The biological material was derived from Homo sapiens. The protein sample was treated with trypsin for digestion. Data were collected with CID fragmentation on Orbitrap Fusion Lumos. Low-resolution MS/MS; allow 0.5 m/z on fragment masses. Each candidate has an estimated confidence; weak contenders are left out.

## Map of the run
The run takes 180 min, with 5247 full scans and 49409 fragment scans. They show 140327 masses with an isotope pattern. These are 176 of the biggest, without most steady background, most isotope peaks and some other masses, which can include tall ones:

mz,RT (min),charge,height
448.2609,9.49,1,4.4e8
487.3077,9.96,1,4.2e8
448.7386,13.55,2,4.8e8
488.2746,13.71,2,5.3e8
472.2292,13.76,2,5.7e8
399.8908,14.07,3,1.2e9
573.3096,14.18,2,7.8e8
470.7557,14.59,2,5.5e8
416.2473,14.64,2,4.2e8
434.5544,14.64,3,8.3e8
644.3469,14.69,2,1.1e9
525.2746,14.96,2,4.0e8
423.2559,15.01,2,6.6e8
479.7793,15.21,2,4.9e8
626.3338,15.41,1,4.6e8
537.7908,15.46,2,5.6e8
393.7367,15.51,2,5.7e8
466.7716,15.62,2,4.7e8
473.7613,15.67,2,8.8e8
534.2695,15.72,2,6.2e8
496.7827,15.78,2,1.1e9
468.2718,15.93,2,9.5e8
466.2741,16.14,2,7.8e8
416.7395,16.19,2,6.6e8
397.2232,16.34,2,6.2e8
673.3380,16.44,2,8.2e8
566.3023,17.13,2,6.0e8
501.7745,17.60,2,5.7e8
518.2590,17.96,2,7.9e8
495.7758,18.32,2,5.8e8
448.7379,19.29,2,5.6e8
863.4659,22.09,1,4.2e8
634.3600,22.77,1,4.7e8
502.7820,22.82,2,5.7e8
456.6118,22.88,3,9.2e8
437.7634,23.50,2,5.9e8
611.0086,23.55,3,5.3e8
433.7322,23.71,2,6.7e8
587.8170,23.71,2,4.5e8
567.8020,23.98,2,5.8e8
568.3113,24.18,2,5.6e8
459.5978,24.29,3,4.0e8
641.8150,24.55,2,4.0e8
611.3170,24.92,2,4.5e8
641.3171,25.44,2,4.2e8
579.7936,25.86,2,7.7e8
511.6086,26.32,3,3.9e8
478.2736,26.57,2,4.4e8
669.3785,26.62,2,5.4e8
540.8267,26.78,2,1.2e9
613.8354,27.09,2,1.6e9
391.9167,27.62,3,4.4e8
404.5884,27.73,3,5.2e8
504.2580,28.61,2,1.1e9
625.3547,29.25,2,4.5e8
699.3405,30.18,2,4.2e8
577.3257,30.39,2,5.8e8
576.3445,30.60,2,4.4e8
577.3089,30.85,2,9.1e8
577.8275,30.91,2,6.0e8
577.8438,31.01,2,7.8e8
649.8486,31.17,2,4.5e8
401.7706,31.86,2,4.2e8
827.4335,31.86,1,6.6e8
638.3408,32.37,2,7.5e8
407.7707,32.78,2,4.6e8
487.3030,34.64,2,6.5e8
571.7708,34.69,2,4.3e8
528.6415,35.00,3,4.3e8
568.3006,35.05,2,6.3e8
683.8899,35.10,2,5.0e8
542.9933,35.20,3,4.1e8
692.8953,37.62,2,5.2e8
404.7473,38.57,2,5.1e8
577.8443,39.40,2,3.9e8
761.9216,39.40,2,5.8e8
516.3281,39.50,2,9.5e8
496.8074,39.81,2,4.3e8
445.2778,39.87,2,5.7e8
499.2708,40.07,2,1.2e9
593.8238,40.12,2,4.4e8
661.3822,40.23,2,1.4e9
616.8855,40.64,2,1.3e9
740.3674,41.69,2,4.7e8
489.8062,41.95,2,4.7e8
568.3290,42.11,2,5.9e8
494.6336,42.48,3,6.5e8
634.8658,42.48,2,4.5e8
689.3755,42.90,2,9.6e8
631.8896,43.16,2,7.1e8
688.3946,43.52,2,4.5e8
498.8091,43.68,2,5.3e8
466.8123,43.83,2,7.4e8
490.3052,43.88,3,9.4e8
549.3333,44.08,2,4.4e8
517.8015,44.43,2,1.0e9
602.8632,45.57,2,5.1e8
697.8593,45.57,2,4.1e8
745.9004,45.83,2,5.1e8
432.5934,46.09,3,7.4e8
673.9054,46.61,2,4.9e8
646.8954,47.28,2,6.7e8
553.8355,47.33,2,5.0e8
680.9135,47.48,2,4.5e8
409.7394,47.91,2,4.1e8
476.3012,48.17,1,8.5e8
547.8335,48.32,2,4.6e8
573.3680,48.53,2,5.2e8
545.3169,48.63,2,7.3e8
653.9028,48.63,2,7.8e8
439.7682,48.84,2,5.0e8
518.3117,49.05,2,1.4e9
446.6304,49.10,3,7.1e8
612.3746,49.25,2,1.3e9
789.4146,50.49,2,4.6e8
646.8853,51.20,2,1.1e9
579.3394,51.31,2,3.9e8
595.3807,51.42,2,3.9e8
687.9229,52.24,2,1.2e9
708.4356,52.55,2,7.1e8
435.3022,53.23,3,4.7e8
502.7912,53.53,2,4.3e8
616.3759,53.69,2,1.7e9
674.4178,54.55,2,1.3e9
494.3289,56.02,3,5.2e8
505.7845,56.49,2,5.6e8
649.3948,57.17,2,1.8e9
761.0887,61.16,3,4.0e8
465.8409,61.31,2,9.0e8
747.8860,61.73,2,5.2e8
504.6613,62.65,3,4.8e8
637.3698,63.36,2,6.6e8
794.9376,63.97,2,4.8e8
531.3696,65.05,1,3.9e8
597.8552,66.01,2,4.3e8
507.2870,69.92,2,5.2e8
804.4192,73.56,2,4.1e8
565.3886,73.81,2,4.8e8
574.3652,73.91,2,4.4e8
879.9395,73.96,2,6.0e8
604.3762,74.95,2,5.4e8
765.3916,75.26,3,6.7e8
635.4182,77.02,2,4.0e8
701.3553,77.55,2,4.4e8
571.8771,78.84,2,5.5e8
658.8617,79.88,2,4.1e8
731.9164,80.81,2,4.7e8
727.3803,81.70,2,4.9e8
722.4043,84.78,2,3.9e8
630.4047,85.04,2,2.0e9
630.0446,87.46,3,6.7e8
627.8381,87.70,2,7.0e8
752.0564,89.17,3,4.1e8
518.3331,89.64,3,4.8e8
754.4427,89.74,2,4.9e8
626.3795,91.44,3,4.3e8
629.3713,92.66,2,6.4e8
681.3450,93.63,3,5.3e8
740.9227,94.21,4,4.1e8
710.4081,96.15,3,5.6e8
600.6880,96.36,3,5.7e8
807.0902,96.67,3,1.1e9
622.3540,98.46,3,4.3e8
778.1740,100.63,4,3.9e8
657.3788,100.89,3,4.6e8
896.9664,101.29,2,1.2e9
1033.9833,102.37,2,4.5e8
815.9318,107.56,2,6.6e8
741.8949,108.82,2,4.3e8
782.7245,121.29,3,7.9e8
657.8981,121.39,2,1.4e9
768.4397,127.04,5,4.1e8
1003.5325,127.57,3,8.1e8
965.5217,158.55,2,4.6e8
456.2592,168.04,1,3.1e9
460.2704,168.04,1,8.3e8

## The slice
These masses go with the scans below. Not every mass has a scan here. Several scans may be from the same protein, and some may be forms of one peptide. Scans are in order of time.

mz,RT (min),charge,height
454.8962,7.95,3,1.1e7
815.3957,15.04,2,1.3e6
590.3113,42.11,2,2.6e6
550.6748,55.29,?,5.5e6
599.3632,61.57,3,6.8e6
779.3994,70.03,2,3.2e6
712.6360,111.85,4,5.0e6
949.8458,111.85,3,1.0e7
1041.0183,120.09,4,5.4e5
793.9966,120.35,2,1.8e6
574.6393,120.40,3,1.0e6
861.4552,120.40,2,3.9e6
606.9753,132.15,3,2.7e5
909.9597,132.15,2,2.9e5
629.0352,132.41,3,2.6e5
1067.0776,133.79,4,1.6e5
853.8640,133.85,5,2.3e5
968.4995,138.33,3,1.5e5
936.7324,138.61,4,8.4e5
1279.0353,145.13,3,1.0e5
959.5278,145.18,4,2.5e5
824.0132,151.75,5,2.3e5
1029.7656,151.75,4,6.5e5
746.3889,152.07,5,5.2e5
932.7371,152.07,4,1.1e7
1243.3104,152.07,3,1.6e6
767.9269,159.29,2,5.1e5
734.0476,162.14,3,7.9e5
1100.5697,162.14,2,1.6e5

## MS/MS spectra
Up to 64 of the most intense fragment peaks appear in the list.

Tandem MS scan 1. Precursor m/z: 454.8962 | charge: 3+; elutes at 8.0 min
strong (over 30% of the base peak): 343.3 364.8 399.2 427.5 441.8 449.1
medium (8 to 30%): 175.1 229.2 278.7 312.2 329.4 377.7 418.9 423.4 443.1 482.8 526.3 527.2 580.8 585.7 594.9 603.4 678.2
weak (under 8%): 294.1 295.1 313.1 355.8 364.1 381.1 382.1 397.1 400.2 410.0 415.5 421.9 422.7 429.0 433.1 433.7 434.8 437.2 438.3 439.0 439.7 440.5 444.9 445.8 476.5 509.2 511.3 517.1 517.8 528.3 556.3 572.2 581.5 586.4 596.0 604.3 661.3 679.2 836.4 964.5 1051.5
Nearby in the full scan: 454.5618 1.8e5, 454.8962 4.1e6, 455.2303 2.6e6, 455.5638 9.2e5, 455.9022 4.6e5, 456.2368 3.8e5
Identified fragments: y1 175.1 | b2^2 229.2 | b3^2 278.7 | y2 312.2 | b4^2 343.3 | y3-18 381.1 | y3 399.2 | y3 M+1 400.2 | b5^2 418.9 | precursor-18^3 449.1 | b6^2 482.8 | b7^2 526.3 | y4 527.2 | b3 556.3 | b8-18^2 585.7 | b8^2 594.9 | y5-17 661.3 | y5 678.2 | y5 M+1 679.2 | b5 836.4 | b6 964.5 | b7 1051.5
Candidate sequences: {"[+229.1629]-ARVEC[+47.9847]QSHR": "90%"}

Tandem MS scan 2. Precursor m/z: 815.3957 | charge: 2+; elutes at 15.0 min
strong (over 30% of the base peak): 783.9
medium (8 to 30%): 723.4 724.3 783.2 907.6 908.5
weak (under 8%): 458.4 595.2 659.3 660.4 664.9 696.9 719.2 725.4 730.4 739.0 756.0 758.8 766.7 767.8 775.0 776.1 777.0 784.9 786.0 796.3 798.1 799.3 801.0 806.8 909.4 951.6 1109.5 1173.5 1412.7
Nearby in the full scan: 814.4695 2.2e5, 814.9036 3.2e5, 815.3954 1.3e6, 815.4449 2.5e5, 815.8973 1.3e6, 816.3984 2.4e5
Identified fragments: y4 458.4 | b5 or y7 723.4 | y9 907.6
Candidate sequences: {"[+229.1629]-SGSM[+15.9949]DPSGAHPSVR": "90%"}

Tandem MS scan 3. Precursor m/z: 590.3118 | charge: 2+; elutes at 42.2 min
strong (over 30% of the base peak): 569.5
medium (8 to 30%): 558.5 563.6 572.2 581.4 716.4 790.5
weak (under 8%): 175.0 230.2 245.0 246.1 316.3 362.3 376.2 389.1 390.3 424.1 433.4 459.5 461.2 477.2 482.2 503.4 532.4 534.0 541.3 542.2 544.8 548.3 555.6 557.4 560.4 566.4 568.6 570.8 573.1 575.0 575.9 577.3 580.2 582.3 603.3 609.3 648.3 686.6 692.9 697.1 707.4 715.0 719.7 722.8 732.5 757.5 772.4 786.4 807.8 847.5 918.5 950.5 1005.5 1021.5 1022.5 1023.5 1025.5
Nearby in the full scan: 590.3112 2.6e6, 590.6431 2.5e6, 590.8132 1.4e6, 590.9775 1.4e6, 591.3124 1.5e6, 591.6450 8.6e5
Identified fragments: a1 362.3 | b1 390.3 | b2 461.2 | b3 532.4 | precursor-18^2 581.4 | b4 603.3 | b5 716.4 | y8 790.5 | b6 847.5 | b7 918.5 | b8 1005.5
Candidate sequences: {"[+229.1629]-C[+57.0215]AAALMASR": "99%"}

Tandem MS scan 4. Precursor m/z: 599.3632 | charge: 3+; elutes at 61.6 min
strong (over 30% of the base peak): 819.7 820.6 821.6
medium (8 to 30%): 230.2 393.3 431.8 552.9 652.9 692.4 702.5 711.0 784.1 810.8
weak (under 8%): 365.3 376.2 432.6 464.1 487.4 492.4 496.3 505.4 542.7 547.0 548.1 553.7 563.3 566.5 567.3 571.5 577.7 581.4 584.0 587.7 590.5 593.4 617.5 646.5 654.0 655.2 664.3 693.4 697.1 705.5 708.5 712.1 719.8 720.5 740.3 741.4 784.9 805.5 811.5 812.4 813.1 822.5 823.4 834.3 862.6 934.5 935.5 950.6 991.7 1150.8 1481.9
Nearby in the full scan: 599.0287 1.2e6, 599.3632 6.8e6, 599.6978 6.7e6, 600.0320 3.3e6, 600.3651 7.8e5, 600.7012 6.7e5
Identified fragments: a1 365.3 | y1 376.2 | b1 393.3 | y3^2 431.8 | b2 492.4 | y4^2 496.3 | y2 505.4 | y5^2 552.9 | b3 563.3 | precursor-18^3 593.4 | y6^2 617.5 | b7^2 646.5 | y7^2 652.9 | b4 692.4 | b4 M+1 693.4 | y8^2 702.5 | b8^2 711.0 | b5 805.5 | y3 862.6 | b6 934.5 | b6 M+1 935.5
Candidate sequences: {"[+229.1629]-YVAEIEK[+229.1629]EK[+229.1629]": "99%"}

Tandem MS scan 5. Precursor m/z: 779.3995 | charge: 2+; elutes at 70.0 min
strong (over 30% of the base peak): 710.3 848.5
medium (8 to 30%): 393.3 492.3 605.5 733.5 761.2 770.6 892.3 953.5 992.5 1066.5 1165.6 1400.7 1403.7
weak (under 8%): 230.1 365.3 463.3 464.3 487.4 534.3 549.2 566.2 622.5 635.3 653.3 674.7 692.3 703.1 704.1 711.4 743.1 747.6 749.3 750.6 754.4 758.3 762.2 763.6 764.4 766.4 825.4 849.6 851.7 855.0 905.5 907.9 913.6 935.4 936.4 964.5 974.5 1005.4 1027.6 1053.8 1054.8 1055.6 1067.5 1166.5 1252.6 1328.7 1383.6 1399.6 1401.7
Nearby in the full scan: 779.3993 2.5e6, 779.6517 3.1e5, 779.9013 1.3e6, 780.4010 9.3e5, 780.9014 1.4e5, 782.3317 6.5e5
Identified fragments: a1 365.3 | b1 393.3 | a2 464.3 | b2 492.3 | y4-17 549.2 | y4 566.2 | b3 605.5 | y5-18 635.3 | y5 653.3 | y6-18 692.3 | y6 710.3 | y6 M+1 711.4 | b4 733.5 | precursor-18^2 770.6 | y7 825.4 | b5 848.5 | b5 M+1 849.6 | b6 905.5 | y8-18 935.4 | y8-17 936.4 | y8 953.5 | a7 964.5 | b7-18 974.5 | b7 992.5 | y9 1066.5 | y9 M+1 1067.5 | y10 1165.6 | y10 M+1 1166.5 | b9 1252.6 | b10 1383.6
Candidate sequences: {"[+229.1629]-YVLQDGSPYMR": "99%"}

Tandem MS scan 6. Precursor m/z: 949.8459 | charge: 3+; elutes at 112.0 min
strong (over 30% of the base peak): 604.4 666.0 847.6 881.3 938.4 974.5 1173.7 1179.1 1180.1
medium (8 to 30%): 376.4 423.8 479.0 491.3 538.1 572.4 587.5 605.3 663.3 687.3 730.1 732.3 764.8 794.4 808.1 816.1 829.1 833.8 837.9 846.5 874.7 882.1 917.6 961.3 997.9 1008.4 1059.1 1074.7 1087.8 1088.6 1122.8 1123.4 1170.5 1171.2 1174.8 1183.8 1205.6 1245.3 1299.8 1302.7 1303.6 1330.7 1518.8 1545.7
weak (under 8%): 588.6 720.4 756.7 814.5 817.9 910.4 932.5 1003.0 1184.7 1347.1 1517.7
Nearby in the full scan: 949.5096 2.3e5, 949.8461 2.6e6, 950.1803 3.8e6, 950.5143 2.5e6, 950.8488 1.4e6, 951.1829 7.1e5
Identified fragments: y1 376.4 | y5^2 423.8 | y2 491.3 | y3-17 or b9^2 587.5 | y3 604.4 | y3 M+1 605.3 | b4 663.3 | y9^2 666.0 | b5 720.4 | y10^2 730.1 | y4 732.3 | y12-18^2 829.1 | y12^2 837.9 | y5 846.5 | b14^2 881.3 | y6 974.5 | y15^2 1008.4 | b8 1074.7 | y7 1087.8 | b18^2 1122.8 | b9 1173.7 | b19^2 1179.1 | b10 1302.7 | b10 M+1 1303.6 | y9 1330.7 | b12 1517.7 | y11 1545.7
Candidate sequences: {"[+229.1629]-AAQYGLQLVESQNELQNQLDK[+229.1629]": "99%"}

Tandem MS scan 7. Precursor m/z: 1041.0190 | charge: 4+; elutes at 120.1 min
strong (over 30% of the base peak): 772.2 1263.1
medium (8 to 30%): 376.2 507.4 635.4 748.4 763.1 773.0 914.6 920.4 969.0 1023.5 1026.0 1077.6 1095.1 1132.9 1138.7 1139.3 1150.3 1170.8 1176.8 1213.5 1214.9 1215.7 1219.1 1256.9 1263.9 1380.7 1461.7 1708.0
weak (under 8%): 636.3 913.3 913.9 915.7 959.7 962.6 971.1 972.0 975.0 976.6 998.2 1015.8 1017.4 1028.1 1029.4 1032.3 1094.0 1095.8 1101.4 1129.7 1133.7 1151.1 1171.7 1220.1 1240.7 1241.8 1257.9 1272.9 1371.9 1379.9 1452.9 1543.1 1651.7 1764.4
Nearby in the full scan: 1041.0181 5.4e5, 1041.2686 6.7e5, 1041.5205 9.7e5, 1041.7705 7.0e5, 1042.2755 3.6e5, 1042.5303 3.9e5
Identified fragments: y1 376.2 | y2 507.4 | y3 635.4 | y3 M+1 636.3 | y4 748.4 | b9-18^2 763.1 | b9^2 772.2 | b13^2 971.1 | y6 976.6 | y7 1077.6 | b16^2 1094.0 | b17^2 1150.3 | b18^2 1214.9 | y8 1240.7 | y8 M+1 1241.8 | b19-18^2 1263.1 | b21^2 1379.9 | b22^2 1461.7
Candidate sequences: {"[+229.1629]-NLYDSM[+15.9949]ESK[+229.1629]PSVDSGTLEDNTYYTDLLQMK[+229.1629]": "99%"}

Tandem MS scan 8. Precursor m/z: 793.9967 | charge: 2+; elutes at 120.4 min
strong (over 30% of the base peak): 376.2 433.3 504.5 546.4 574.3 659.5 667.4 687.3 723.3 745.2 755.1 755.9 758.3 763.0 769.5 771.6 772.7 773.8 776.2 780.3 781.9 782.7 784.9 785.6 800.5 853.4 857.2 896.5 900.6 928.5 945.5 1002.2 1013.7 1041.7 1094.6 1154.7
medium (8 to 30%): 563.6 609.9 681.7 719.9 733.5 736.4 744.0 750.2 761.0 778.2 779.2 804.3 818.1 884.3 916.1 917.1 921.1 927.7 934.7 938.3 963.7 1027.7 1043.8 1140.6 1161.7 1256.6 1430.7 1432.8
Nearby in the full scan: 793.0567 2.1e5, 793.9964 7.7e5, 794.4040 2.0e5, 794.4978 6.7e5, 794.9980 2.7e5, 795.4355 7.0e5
Identified fragments: y1 376.2 | y2 433.3 | y3 546.4 | b3 574.3 | y4 659.5 | b4 687.3 | precursor-18^2 784.9 | b5 800.5 | y6 900.6 | b6 928.5 | y7 1013.7 | b7 1041.7 | b8 1154.7 | y9 1256.6
Candidate sequences: {"[+229.1629]-TNELLQIIGK[+229.1629]": "99%"}

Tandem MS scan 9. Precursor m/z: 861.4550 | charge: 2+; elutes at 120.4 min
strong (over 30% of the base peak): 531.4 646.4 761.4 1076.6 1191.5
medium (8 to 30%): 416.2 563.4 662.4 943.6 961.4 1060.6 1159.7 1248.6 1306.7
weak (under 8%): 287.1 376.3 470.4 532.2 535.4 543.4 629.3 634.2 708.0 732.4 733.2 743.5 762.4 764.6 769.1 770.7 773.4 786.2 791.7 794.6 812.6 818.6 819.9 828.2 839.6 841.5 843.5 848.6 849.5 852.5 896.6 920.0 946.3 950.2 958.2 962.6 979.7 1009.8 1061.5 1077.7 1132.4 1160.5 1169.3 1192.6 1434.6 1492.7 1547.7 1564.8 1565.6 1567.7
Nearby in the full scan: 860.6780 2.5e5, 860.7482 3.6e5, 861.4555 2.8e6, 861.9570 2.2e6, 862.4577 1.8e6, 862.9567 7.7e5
Identified fragments: b1 287.1 | b2 416.2 | y4 531.4 | y4 M+1 532.2 | a3 535.4 | b3 563.4 | y5-17 629.3 | a4 634.2 | y5 646.4 | b4 662.4 | y6 or b5 761.4 | b6 848.6 | precursor-18^2 852.5 | b7-18 or y8-18 943.6 | y8 or b7 961.4 | y9 1060.6 | y9 M+1 1061.5 | b8 1076.6 | b8 M+1 1077.7 | y10 1159.7 | b9 1191.5 | b9 M+1 1192.6 | b10 1248.6 | y11 1306.7 | b11 1434.6 | b12 1547.7
Candidate sequences: {"[+229.1629]-GEFVVSLDDGWIR": "99%"}

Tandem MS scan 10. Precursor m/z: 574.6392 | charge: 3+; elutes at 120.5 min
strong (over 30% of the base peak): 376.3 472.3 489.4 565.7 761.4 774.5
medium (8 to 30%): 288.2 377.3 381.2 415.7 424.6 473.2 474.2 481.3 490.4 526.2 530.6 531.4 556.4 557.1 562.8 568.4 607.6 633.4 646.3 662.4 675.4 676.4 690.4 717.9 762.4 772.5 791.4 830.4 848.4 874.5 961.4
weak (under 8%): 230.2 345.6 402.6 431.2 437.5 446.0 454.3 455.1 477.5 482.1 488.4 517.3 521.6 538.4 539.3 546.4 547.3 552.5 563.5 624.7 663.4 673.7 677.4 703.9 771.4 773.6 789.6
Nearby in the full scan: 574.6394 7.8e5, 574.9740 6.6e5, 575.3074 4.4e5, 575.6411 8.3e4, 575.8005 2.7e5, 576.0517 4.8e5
Same neutral mass as scan 9, at another charge and at about the same time. Recurring here: that scan's b3, b4, b6, y4 and y5.
Identified fragments: y2 288.2 | y6^2 or b5^2 381.2 | b6-18^2 415.7 | b6^2 424.6 | b7-18^2 or y8-18^2 472.3 | y8^2 or b7^2 481.3 | y9^2 530.6 | y4 531.4 | b3 563.5 | y5 646.3 | b4 662.4 | b4 M+1 663.4 | b11^2 717.9 | y6 or b5 761.4 | b12^2 774.5 | b6-18 830.4 | b6 848.4 | y7 874.5 | y8 or b7 961.4
Candidate sequences: {"[+229.1629]-GEFVVSLDDGWIR": "99%"}

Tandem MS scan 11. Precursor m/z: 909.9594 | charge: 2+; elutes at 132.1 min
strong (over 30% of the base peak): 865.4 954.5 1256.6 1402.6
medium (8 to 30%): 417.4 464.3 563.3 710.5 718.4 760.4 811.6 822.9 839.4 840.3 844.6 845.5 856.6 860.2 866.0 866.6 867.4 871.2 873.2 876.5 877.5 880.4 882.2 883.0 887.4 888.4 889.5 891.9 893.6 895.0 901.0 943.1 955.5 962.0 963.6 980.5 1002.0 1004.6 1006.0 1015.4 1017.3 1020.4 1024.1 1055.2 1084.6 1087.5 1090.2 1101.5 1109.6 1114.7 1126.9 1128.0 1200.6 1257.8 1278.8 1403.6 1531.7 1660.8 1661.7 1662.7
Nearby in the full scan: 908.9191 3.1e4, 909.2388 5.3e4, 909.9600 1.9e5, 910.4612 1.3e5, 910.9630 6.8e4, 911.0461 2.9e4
Identified fragments: y3 417.4 | b2 464.3 | b3 563.3 | b4 710.5 | y6 718.4 | b5 839.4 | b5 M+1 840.3 | y7 865.4 | precursor-18^2 901.0 | b6 954.5 | b6 M+1 955.5 | y8 980.5 | b7 1101.5 | y9 1109.6 | b8 1200.6 | y10 1256.6 | y10 M+1 1257.8 | b10 1402.6 | b10 M+1 1403.6 | b11 1531.7
Candidate sequences: {"[+229.1629]-SFVFEDFVSDELR": "99%"}

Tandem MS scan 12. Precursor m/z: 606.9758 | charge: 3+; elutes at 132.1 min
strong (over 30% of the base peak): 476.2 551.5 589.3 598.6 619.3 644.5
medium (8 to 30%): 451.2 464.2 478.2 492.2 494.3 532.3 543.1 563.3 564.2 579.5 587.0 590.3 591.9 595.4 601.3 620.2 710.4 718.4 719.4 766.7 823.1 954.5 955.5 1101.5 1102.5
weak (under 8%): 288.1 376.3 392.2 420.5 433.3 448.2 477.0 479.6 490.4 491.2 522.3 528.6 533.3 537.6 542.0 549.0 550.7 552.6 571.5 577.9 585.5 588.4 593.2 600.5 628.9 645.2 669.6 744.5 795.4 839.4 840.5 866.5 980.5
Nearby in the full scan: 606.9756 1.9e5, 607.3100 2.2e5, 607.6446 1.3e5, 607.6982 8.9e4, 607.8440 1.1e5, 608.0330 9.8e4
Same neutral mass as scan 11, at another charge and at about the same time. Recurring here: scan 11's b2, b3, b4, b5, b6, b7, y6 and y8.
Identified fragments: y2 288.1 | y7^2 433.3 | b2 464.2 | b6^2 478.2 | y4 532.3 | y4 M+1 533.3 | b7^2 551.5 | b3 563.3 | b8-18^2 591.9 | y5 619.3 | y5 M+1 620.2 | y10^2 628.9 | b9^2 644.5 | b4 710.4 | y6 718.4 | y6 M+1 719.4 | b11^2 766.7 | b12^2 823.1 | b5 839.4 | b5 M+1 840.5 | b6 954.5 | y8 980.5 | b7 1101.5 | b7 M+1 1102.5
Candidate sequences: {"[+229.1629]-SFVFEDFVSDELR": "99%"}

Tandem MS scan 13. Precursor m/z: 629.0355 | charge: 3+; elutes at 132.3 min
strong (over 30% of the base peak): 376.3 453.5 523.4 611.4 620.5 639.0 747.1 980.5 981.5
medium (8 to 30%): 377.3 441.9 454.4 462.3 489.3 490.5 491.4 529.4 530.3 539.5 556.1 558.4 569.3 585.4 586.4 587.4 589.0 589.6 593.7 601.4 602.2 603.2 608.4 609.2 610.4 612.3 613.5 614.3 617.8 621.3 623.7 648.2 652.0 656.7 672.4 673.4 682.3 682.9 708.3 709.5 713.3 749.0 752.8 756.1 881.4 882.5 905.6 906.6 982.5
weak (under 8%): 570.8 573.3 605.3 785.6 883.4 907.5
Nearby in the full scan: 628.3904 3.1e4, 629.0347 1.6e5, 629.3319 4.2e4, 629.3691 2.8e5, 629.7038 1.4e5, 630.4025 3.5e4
Identified fragments: y1 376.3 | y1 M+1 377.3 | y6^2 453.5 | a2 462.3 | y2 523.4 | b7^2 539.5 | b8^2 589.0 | y3 610.4 | y4 709.5 | b5 881.4 | y6 905.6 | b6 980.5
Candidate sequences: {"[+229.1629]-M[+15.9949]LYDIVPVVSFK[+229.1629]": "99%"}

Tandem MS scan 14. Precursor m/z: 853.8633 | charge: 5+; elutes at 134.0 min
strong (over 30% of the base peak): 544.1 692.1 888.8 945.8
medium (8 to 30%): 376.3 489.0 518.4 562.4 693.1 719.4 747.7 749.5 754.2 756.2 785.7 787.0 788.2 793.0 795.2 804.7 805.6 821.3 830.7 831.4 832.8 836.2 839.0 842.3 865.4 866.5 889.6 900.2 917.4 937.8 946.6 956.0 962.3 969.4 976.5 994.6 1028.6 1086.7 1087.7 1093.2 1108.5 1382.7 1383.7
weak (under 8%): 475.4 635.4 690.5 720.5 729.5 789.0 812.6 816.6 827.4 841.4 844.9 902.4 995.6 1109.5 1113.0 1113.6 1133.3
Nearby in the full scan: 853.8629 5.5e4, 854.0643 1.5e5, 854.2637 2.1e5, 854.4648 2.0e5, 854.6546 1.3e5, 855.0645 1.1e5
Identified fragments: y1 376.3 | y2 475.4 | y9^2 544.1 | y3 562.4 | b10^2 635.4 | b11^2 692.1 | b5-18 719.4 | y13^2 756.2 | y14^2 804.7 | b6 865.4 | b6 M+1 866.5 | y16^2 888.8 | y18^2 945.8 | b7 962.3 | y9 1086.7 | y9 M+1 1087.7 | b11 1382.7 | b11 M+1 1383.7
Candidate sequences: {"[+229.1629]-AS[+79.9663]PATQPPPLLPPSATGPDATVGGPAPTPLLPPSATASVK[+229.1629]": "85%", "something else": "15%"}

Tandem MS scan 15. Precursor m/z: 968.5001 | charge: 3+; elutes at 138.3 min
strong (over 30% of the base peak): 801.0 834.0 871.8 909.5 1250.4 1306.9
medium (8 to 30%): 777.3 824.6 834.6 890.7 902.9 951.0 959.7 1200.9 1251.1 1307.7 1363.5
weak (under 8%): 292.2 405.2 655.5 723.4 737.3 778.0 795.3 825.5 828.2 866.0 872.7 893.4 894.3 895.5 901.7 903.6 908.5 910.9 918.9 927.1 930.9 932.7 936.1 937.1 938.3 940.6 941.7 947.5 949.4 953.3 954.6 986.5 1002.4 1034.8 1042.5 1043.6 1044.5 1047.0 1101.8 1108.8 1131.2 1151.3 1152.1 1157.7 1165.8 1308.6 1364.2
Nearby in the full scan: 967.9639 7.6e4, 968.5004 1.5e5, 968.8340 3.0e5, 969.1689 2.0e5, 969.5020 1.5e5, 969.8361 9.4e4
Identified fragments: y2 292.2 | y3 405.2 | b10^2 777.3 | b12^2 902.9 | b5-18 947.5 | b13^2 959.7 | y9 986.5 | b18^2 1200.9 | b19^2 1250.4 | b20^2 1306.9 | b21^2 1363.5
Candidate sequences: {"[+229.1629]-SGSK[+229.1629]FPVFNMSYNPAENAVLLC[+57.0215]": "75%", "something else": "25%"}

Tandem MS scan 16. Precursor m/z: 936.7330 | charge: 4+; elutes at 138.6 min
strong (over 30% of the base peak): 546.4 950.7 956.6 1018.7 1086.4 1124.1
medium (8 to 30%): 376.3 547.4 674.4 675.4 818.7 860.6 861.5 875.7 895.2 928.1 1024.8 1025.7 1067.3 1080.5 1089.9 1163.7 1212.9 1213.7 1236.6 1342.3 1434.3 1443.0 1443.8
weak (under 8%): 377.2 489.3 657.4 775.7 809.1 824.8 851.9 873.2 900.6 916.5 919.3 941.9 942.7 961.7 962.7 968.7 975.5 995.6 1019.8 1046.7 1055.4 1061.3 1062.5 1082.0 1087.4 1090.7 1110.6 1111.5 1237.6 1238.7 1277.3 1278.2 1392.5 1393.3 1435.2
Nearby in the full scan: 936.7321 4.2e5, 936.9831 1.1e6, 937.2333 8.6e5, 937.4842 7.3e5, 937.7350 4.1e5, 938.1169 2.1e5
Identified fragments: y1 376.3 | y2 489.3 | y3 546.4 | y3 M+1 547.4 | y4-17 657.4 | y4 674.4 | y4 M+1 675.4 | b10^2 818.7 | y5 860.6 | y5 M+1 861.5 | b11^2 875.7 | y6 961.7 | b13^2 968.7 | b6 995.6 | b15-18^2 1080.5 | b15^2 1089.9 | b7 1110.6 | b17^2 1212.9 | b18^2 1277.3 | b20^2 1392.5 | b21^2 1443.0
Candidate sequences: {"[+229.1629]-FFEEVNDPAK[+229.1629]NDALEM[+15.9949]VEETTWQGLK[+229.1629]": "99%"}

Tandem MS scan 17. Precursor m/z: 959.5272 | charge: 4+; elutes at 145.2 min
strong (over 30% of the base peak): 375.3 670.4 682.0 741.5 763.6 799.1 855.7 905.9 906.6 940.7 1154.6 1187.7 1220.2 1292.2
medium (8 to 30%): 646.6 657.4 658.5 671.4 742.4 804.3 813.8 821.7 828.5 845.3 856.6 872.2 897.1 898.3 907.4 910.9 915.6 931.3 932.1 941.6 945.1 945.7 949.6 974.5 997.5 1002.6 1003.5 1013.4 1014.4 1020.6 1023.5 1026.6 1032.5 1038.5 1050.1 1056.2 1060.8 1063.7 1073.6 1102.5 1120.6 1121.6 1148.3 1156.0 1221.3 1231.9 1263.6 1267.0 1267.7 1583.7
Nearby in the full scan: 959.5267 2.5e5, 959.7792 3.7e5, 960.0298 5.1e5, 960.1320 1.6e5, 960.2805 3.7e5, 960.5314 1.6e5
Identified fragments: y3 375.3 | b11^2 646.6 | y6 670.4 | y6 M+1 671.4 | b12^2 682.0 | y7 741.5 | y7 M+1 742.4 | b13^2 763.6 | b14^2 799.1 | y8 828.5 | b15^2 855.7 | b16^2 905.9 | y9 915.6 | b17^2 949.6 | y10 1002.6 | y10 M+1 1003.5 | y20^2 1013.4 | y21^2 1063.7 | y11 1073.6 | b9 or y22^2 1120.6 | y23^2 1156.0 | b22^2 1231.9 | b30^2 1583.7
Candidate sequences: {"[+229.1629]-HAVPTNSLAGNAYALTSPLQLLATQASSSAPVVVTR": "90%"}

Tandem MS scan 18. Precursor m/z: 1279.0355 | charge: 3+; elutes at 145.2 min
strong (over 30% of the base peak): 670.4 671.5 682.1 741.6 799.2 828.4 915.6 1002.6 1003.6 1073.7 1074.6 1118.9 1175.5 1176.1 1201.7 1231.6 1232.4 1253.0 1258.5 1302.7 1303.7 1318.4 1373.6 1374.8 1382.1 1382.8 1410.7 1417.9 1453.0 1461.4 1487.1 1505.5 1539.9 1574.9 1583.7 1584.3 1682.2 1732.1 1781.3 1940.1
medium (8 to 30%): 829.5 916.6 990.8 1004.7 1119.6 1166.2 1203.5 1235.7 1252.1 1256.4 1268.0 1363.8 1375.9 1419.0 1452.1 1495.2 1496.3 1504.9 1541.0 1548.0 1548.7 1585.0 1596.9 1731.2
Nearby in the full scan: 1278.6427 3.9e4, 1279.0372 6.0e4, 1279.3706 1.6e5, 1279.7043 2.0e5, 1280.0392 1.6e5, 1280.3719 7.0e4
The same neutral mass as scan 17, at another charge and at about the same time. The peaks in common include scan 17's b22^2, b30^2, y6, y7, y8, y9, y10 and y11.
Identified fragments: y6 670.4 | b12^2 682.1 | y7 741.6 | b14^2 799.2 | y8 828.4 | y9 915.6 | y9 M+1 916.6 | y10 1002.6 | y10 M+1 1003.6 | y11 1073.7 | y11 M+1 1074.6 | b20^2 1118.9 | b21-18^2 1166.2 | b21^2 1175.5 | y12 1201.7 | b22^2 1231.6 | y13 1302.7 | y13 M+1 1303.7 | y14 1373.6 | y14 M+1 1374.8 | b25^2 1382.1 | b27-18^2 1452.1 | b28-18^2 1495.2 | b29^2 1548.0 | b30^2 1583.7 | b14 1596.9 | b33^2 1731.2
Candidate sequences: {"[+229.1629]-HAVPTNSLAGNAYALTSPLQLLATQASSSAPVVVTR": "90%"}

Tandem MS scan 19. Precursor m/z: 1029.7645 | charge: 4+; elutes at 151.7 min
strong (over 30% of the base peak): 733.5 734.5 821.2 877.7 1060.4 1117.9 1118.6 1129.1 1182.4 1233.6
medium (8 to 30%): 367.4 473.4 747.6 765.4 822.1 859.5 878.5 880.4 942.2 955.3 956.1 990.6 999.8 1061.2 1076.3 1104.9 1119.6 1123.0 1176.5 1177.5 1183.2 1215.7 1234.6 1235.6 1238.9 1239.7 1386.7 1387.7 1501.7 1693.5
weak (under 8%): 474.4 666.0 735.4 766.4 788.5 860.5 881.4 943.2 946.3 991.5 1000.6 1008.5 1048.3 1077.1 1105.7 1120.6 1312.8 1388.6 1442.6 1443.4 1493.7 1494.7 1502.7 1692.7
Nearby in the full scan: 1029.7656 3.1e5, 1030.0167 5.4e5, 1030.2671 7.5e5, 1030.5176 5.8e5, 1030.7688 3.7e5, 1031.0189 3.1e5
Identified fragments: y4^2 367.4 | y2 473.4 | y2 M+1 474.4 | b10^2 666.0 | y4 733.5 | y4 M+1 734.5 | b11^2 747.6 | b5 788.5 | b12^2 821.2 | b6 859.5 | b6 M+1 860.5 | b13^2 877.7 | b14^2 942.2 | y15^2 955.3 | b7 990.6 | b7 M+1 991.5 | y17^2 1060.4 | b17^2 1104.9 | y18^2 1117.9 | b8 1118.6 | b8 M+1 1119.6 | y19^2 1182.4 | b9-18 1215.7 | b9 1233.6 | b9 M+1 1234.6 | y20^2 1238.9 | y23^2 1442.6 | b11 1493.7 | b11 M+1 1494.7
Candidate sequences: {"[+229.1629]-ITSEQAMQDPYFLEDPLPTSDVFAGC[+57.0215]QIPYPK[+229.1629]": "90%"}

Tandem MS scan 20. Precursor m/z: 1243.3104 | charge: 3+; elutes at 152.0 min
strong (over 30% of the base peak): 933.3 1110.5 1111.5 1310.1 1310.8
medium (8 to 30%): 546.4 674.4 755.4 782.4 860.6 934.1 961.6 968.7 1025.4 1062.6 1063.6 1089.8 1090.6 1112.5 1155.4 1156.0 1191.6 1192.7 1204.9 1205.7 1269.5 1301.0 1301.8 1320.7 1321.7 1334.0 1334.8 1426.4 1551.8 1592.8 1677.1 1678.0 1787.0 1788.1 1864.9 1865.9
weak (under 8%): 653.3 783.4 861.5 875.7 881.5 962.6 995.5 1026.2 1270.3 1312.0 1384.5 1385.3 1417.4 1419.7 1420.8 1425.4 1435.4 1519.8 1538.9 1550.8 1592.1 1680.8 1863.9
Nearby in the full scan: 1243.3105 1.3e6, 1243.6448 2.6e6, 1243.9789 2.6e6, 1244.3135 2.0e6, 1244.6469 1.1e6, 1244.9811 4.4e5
Relative to scan 16, the neutral mass is about 15.99 Da lighter. Recurring here: scan 16's b7, b11^2, b13^2, b15^2, y3, y4, y5 and y6. Moved by the same mass, divided by the ion's charge: that scan's b17^2 to 1204.9, b18^2 to 1269.5, b20^2 to 1384.5.
Identified fragments: y3 546.4 | b3 653.3 | y4 674.4 | b4 782.4 | b4 M+1 783.4 | y5 860.6 | y5 M+1 861.5 | b11^2 875.7 | b5 881.5 | b12^2 933.3 | y6 961.6 | y6 M+1 962.6 | b13^2 968.7 | b6 995.5 | b14^2 1025.4 | y7 1062.6 | y7 M+1 1063.6 | b15^2 1089.8 | b7 1110.5 | b7 M+1 1111.5 | b16^2 1155.4 | y8 1191.6 | y8 M+1 1192.7 | b17^2 1204.9 | b18^2 1269.5 | y19^2 1310.1 | y9 1320.7 | y9 M+1 1321.7 | b19^2 1334.0 | b20^2 1384.5 | y10 1419.7 | y11 1550.8 | y11 M+1 1551.8 | b23^2 1592.1 | b25^2 1677.1 | y14 1863.9 | b12 1864.9 | b12 M+1 1865.9
Candidate sequences: {"[+229.1629]-FFEEVNDPAK[+229.1629]NDALEMVEETTWQGLK[+229.1629]": "99%"}

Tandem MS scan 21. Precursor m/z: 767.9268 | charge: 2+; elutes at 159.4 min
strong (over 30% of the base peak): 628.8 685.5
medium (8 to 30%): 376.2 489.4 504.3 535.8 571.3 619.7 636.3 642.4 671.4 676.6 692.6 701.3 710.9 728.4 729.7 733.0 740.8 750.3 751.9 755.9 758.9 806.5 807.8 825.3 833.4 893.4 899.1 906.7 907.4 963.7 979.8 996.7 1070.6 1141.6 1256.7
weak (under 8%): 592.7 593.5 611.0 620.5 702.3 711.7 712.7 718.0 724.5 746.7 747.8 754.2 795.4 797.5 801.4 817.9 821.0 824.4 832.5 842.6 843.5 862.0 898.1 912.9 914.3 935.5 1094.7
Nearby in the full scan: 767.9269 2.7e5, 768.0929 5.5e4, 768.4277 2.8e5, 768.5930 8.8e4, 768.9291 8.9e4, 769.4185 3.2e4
Identified fragments: y3-18 376.2 | b3 642.4 | y7 692.6 | b4 729.7 | precursor-18^2 758.9 | y8 806.5 | b5 843.5 | y9 893.4 | b8 1070.6 | b9 1141.6 | b10 1256.7
Candidate sequences: {"[+229.1629]-LWISNGGLADIF": "99%"}

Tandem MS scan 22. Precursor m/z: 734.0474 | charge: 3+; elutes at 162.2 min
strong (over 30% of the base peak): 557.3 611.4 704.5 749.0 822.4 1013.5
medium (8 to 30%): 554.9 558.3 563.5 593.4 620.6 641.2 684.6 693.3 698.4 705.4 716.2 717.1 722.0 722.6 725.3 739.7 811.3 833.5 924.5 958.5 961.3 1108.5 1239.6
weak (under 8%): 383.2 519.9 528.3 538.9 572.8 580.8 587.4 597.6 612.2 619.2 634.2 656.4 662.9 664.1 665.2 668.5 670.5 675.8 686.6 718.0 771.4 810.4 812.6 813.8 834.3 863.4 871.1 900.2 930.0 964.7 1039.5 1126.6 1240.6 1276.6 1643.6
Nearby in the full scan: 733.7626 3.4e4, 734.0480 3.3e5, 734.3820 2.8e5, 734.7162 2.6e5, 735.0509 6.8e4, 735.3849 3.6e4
Identified fragments: b8-18^2 554.9 | y4 557.3 | y4 M+1 558.3 | b8^2 or b3 563.5 | b9-18^2 611.4 | b9^2 620.6 | b10^2 684.6 | y5 704.5 | y5 M+1 705.4 | b11^2 749.0 | y13-18^2 810.4 | b5 811.3 | b12^2 822.4 | y6 833.5 | y6 M+1 834.3 | b13^2 871.1 | b6 924.5 | y7 961.3 | b15^2 1013.5 | b7 1039.5 | b8-18 1108.5 | b8 1126.6 | b9 1239.6 | b9 M+1 1240.6 | y10 1276.6
Candidate sequences: {"[+229.1629]-AFDTFLDSLQEFPWVR": "99%"}

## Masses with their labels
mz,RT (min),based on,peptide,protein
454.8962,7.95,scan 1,[+229.1629]-ARVEC[+47.9847]QSHR,PSMA7
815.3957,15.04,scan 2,[+229.1629]-SGSM[+15.9949]DPSGAHPSVR,KHDRBS1
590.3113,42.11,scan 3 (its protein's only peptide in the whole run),[+229.1629]-C[+57.0215]AAALMASR,LRRC41 (rests on one peptide)
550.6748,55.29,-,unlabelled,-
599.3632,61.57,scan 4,[+229.1629]-YVAEIEK[+229.1629]EK[+229.1629],PSMA7
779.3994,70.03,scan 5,[+229.1629]-YVLQDGSPYMR,DHX57
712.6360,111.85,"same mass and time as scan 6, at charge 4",[+229.1629]-AAQYGLQLVESQNELQNQLDK[+229.1629],SPDL1
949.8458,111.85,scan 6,[+229.1629]-AAQYGLQLVESQNELQNQLDK[+229.1629],SPDL1
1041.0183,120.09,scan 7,[+229.1629]-NLYDSM[+15.9949]ESK[+229.1629]PSVDSGTLEDNTYYTDLLQMK[+229.1629],SPDL1
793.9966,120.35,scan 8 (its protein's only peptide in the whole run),[+229.1629]-TNELLQIIGK[+229.1629],TRAF3IP1 (rests on one peptide)
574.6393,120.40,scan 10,[+229.1629]-GEFVVSLDDGWIR,DHX57
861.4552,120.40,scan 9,[+229.1629]-GEFVVSLDDGWIR,DHX57
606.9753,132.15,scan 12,[+229.1629]-SFVFEDFVSDELR,SUMF2
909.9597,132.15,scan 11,[+229.1629]-SFVFEDFVSDELR,SUMF2
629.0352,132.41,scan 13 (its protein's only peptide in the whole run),[+229.1629]-M[+15.9949]LYDIVPVVSFK[+229.1629],MB21D2 (rests on one peptide)
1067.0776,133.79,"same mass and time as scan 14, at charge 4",[+229.1629]-AS[+79.9663]PATQPPPLLPPSATGPDATVGGPAPTPLLPPSATASVK[+229.1629],KHDRBS1
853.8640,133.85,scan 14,[+229.1629]-AS[+79.9663]PATQPPPLLPPSATGPDATVGGPAPTPLLPPSATASVK[+229.1629],KHDRBS1
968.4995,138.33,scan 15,[+229.1629]-SGSK[+229.1629]FPVFNMSYNPAENAVLLC[+57.0215] (uncertain),"COPA, if the peptide is right"
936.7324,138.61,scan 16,[+229.1629]-FFEEVNDPAK[+229.1629]NDALEM[+15.9949]VEETTWQGLK[+229.1629],ACADVL
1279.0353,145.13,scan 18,[+229.1629]-HAVPTNSLAGNAYALTSPLQLLATQASSSAPVVVTR,FOXK1
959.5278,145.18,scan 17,[+229.1629]-HAVPTNSLAGNAYALTSPLQLLATQASSSAPVVVTR,FOXK1
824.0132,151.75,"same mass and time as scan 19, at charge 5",[+229.1629]-ITSEQAMQDPYFLEDPLPTSDVFAGC[+57.0215]QIPYPK[+229.1629],CDK8
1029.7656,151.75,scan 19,[+229.1629]-ITSEQAMQDPYFLEDPLPTSDVFAGC[+57.0215]QIPYPK[+229.1629],CDK8
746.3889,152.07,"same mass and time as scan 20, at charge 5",[+229.1629]-FFEEVNDPAK[+229.1629]NDALEMVEETTWQGLK[+229.1629],ACADVL
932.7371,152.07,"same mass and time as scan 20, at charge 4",[+229.1629]-FFEEVNDPAK[+229.1629]NDALEMVEETTWQGLK[+229.1629],ACADVL
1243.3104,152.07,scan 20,[+229.1629]-FFEEVNDPAK[+229.1629]NDALEMVEETTWQGLK[+229.1629],ACADVL
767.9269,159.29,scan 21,[+229.1629]-LWISNGGLADIF,ACADVL
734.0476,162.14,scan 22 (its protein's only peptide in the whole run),[+229.1629]-AFDTFLDSLQEFPWVR,CRADD (rests on one peptide)
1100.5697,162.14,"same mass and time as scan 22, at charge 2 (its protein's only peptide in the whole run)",[+229.1629]-AFDTFLDSLQEFPWVR,CRADD (rests on one peptide)

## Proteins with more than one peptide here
- Scans 1 and 4: 2 peptides of Proteasome subunit alpha type-7 (PSMA7, O14818). These scans cover residues 87-95 and 228-236 of its 248 residues.
- Scans 2 and 14: 2 peptides of KH domain-containing, RNA-binding, signal transduction-associated protein 1 (KHDRBS1, Q07666). These scans cover residues 18-31 and 57-96 of its 443 residues.
- Scans 5, 9 and 10: 2 peptides of Putative ATP-dependent RNA helicase DHX57 (DHX57, Q6P158). These scans cover residues 741-751 and 1320-1332 of its 1386 residues.
- Scans 6 and 7: 2 peptides of Protein Spindly (SPDL1, Q96EA4). These scans cover residues 23-43 and 345-374 of its 605 residues.
- Scans 16, 20 and 21: 2 peptides of Very long-chain specific acyl-CoA dehydrogenase, mitochondrial (ACADVL, P49748). These scans cover residues 112-137 and 248-259 of its 655 residues.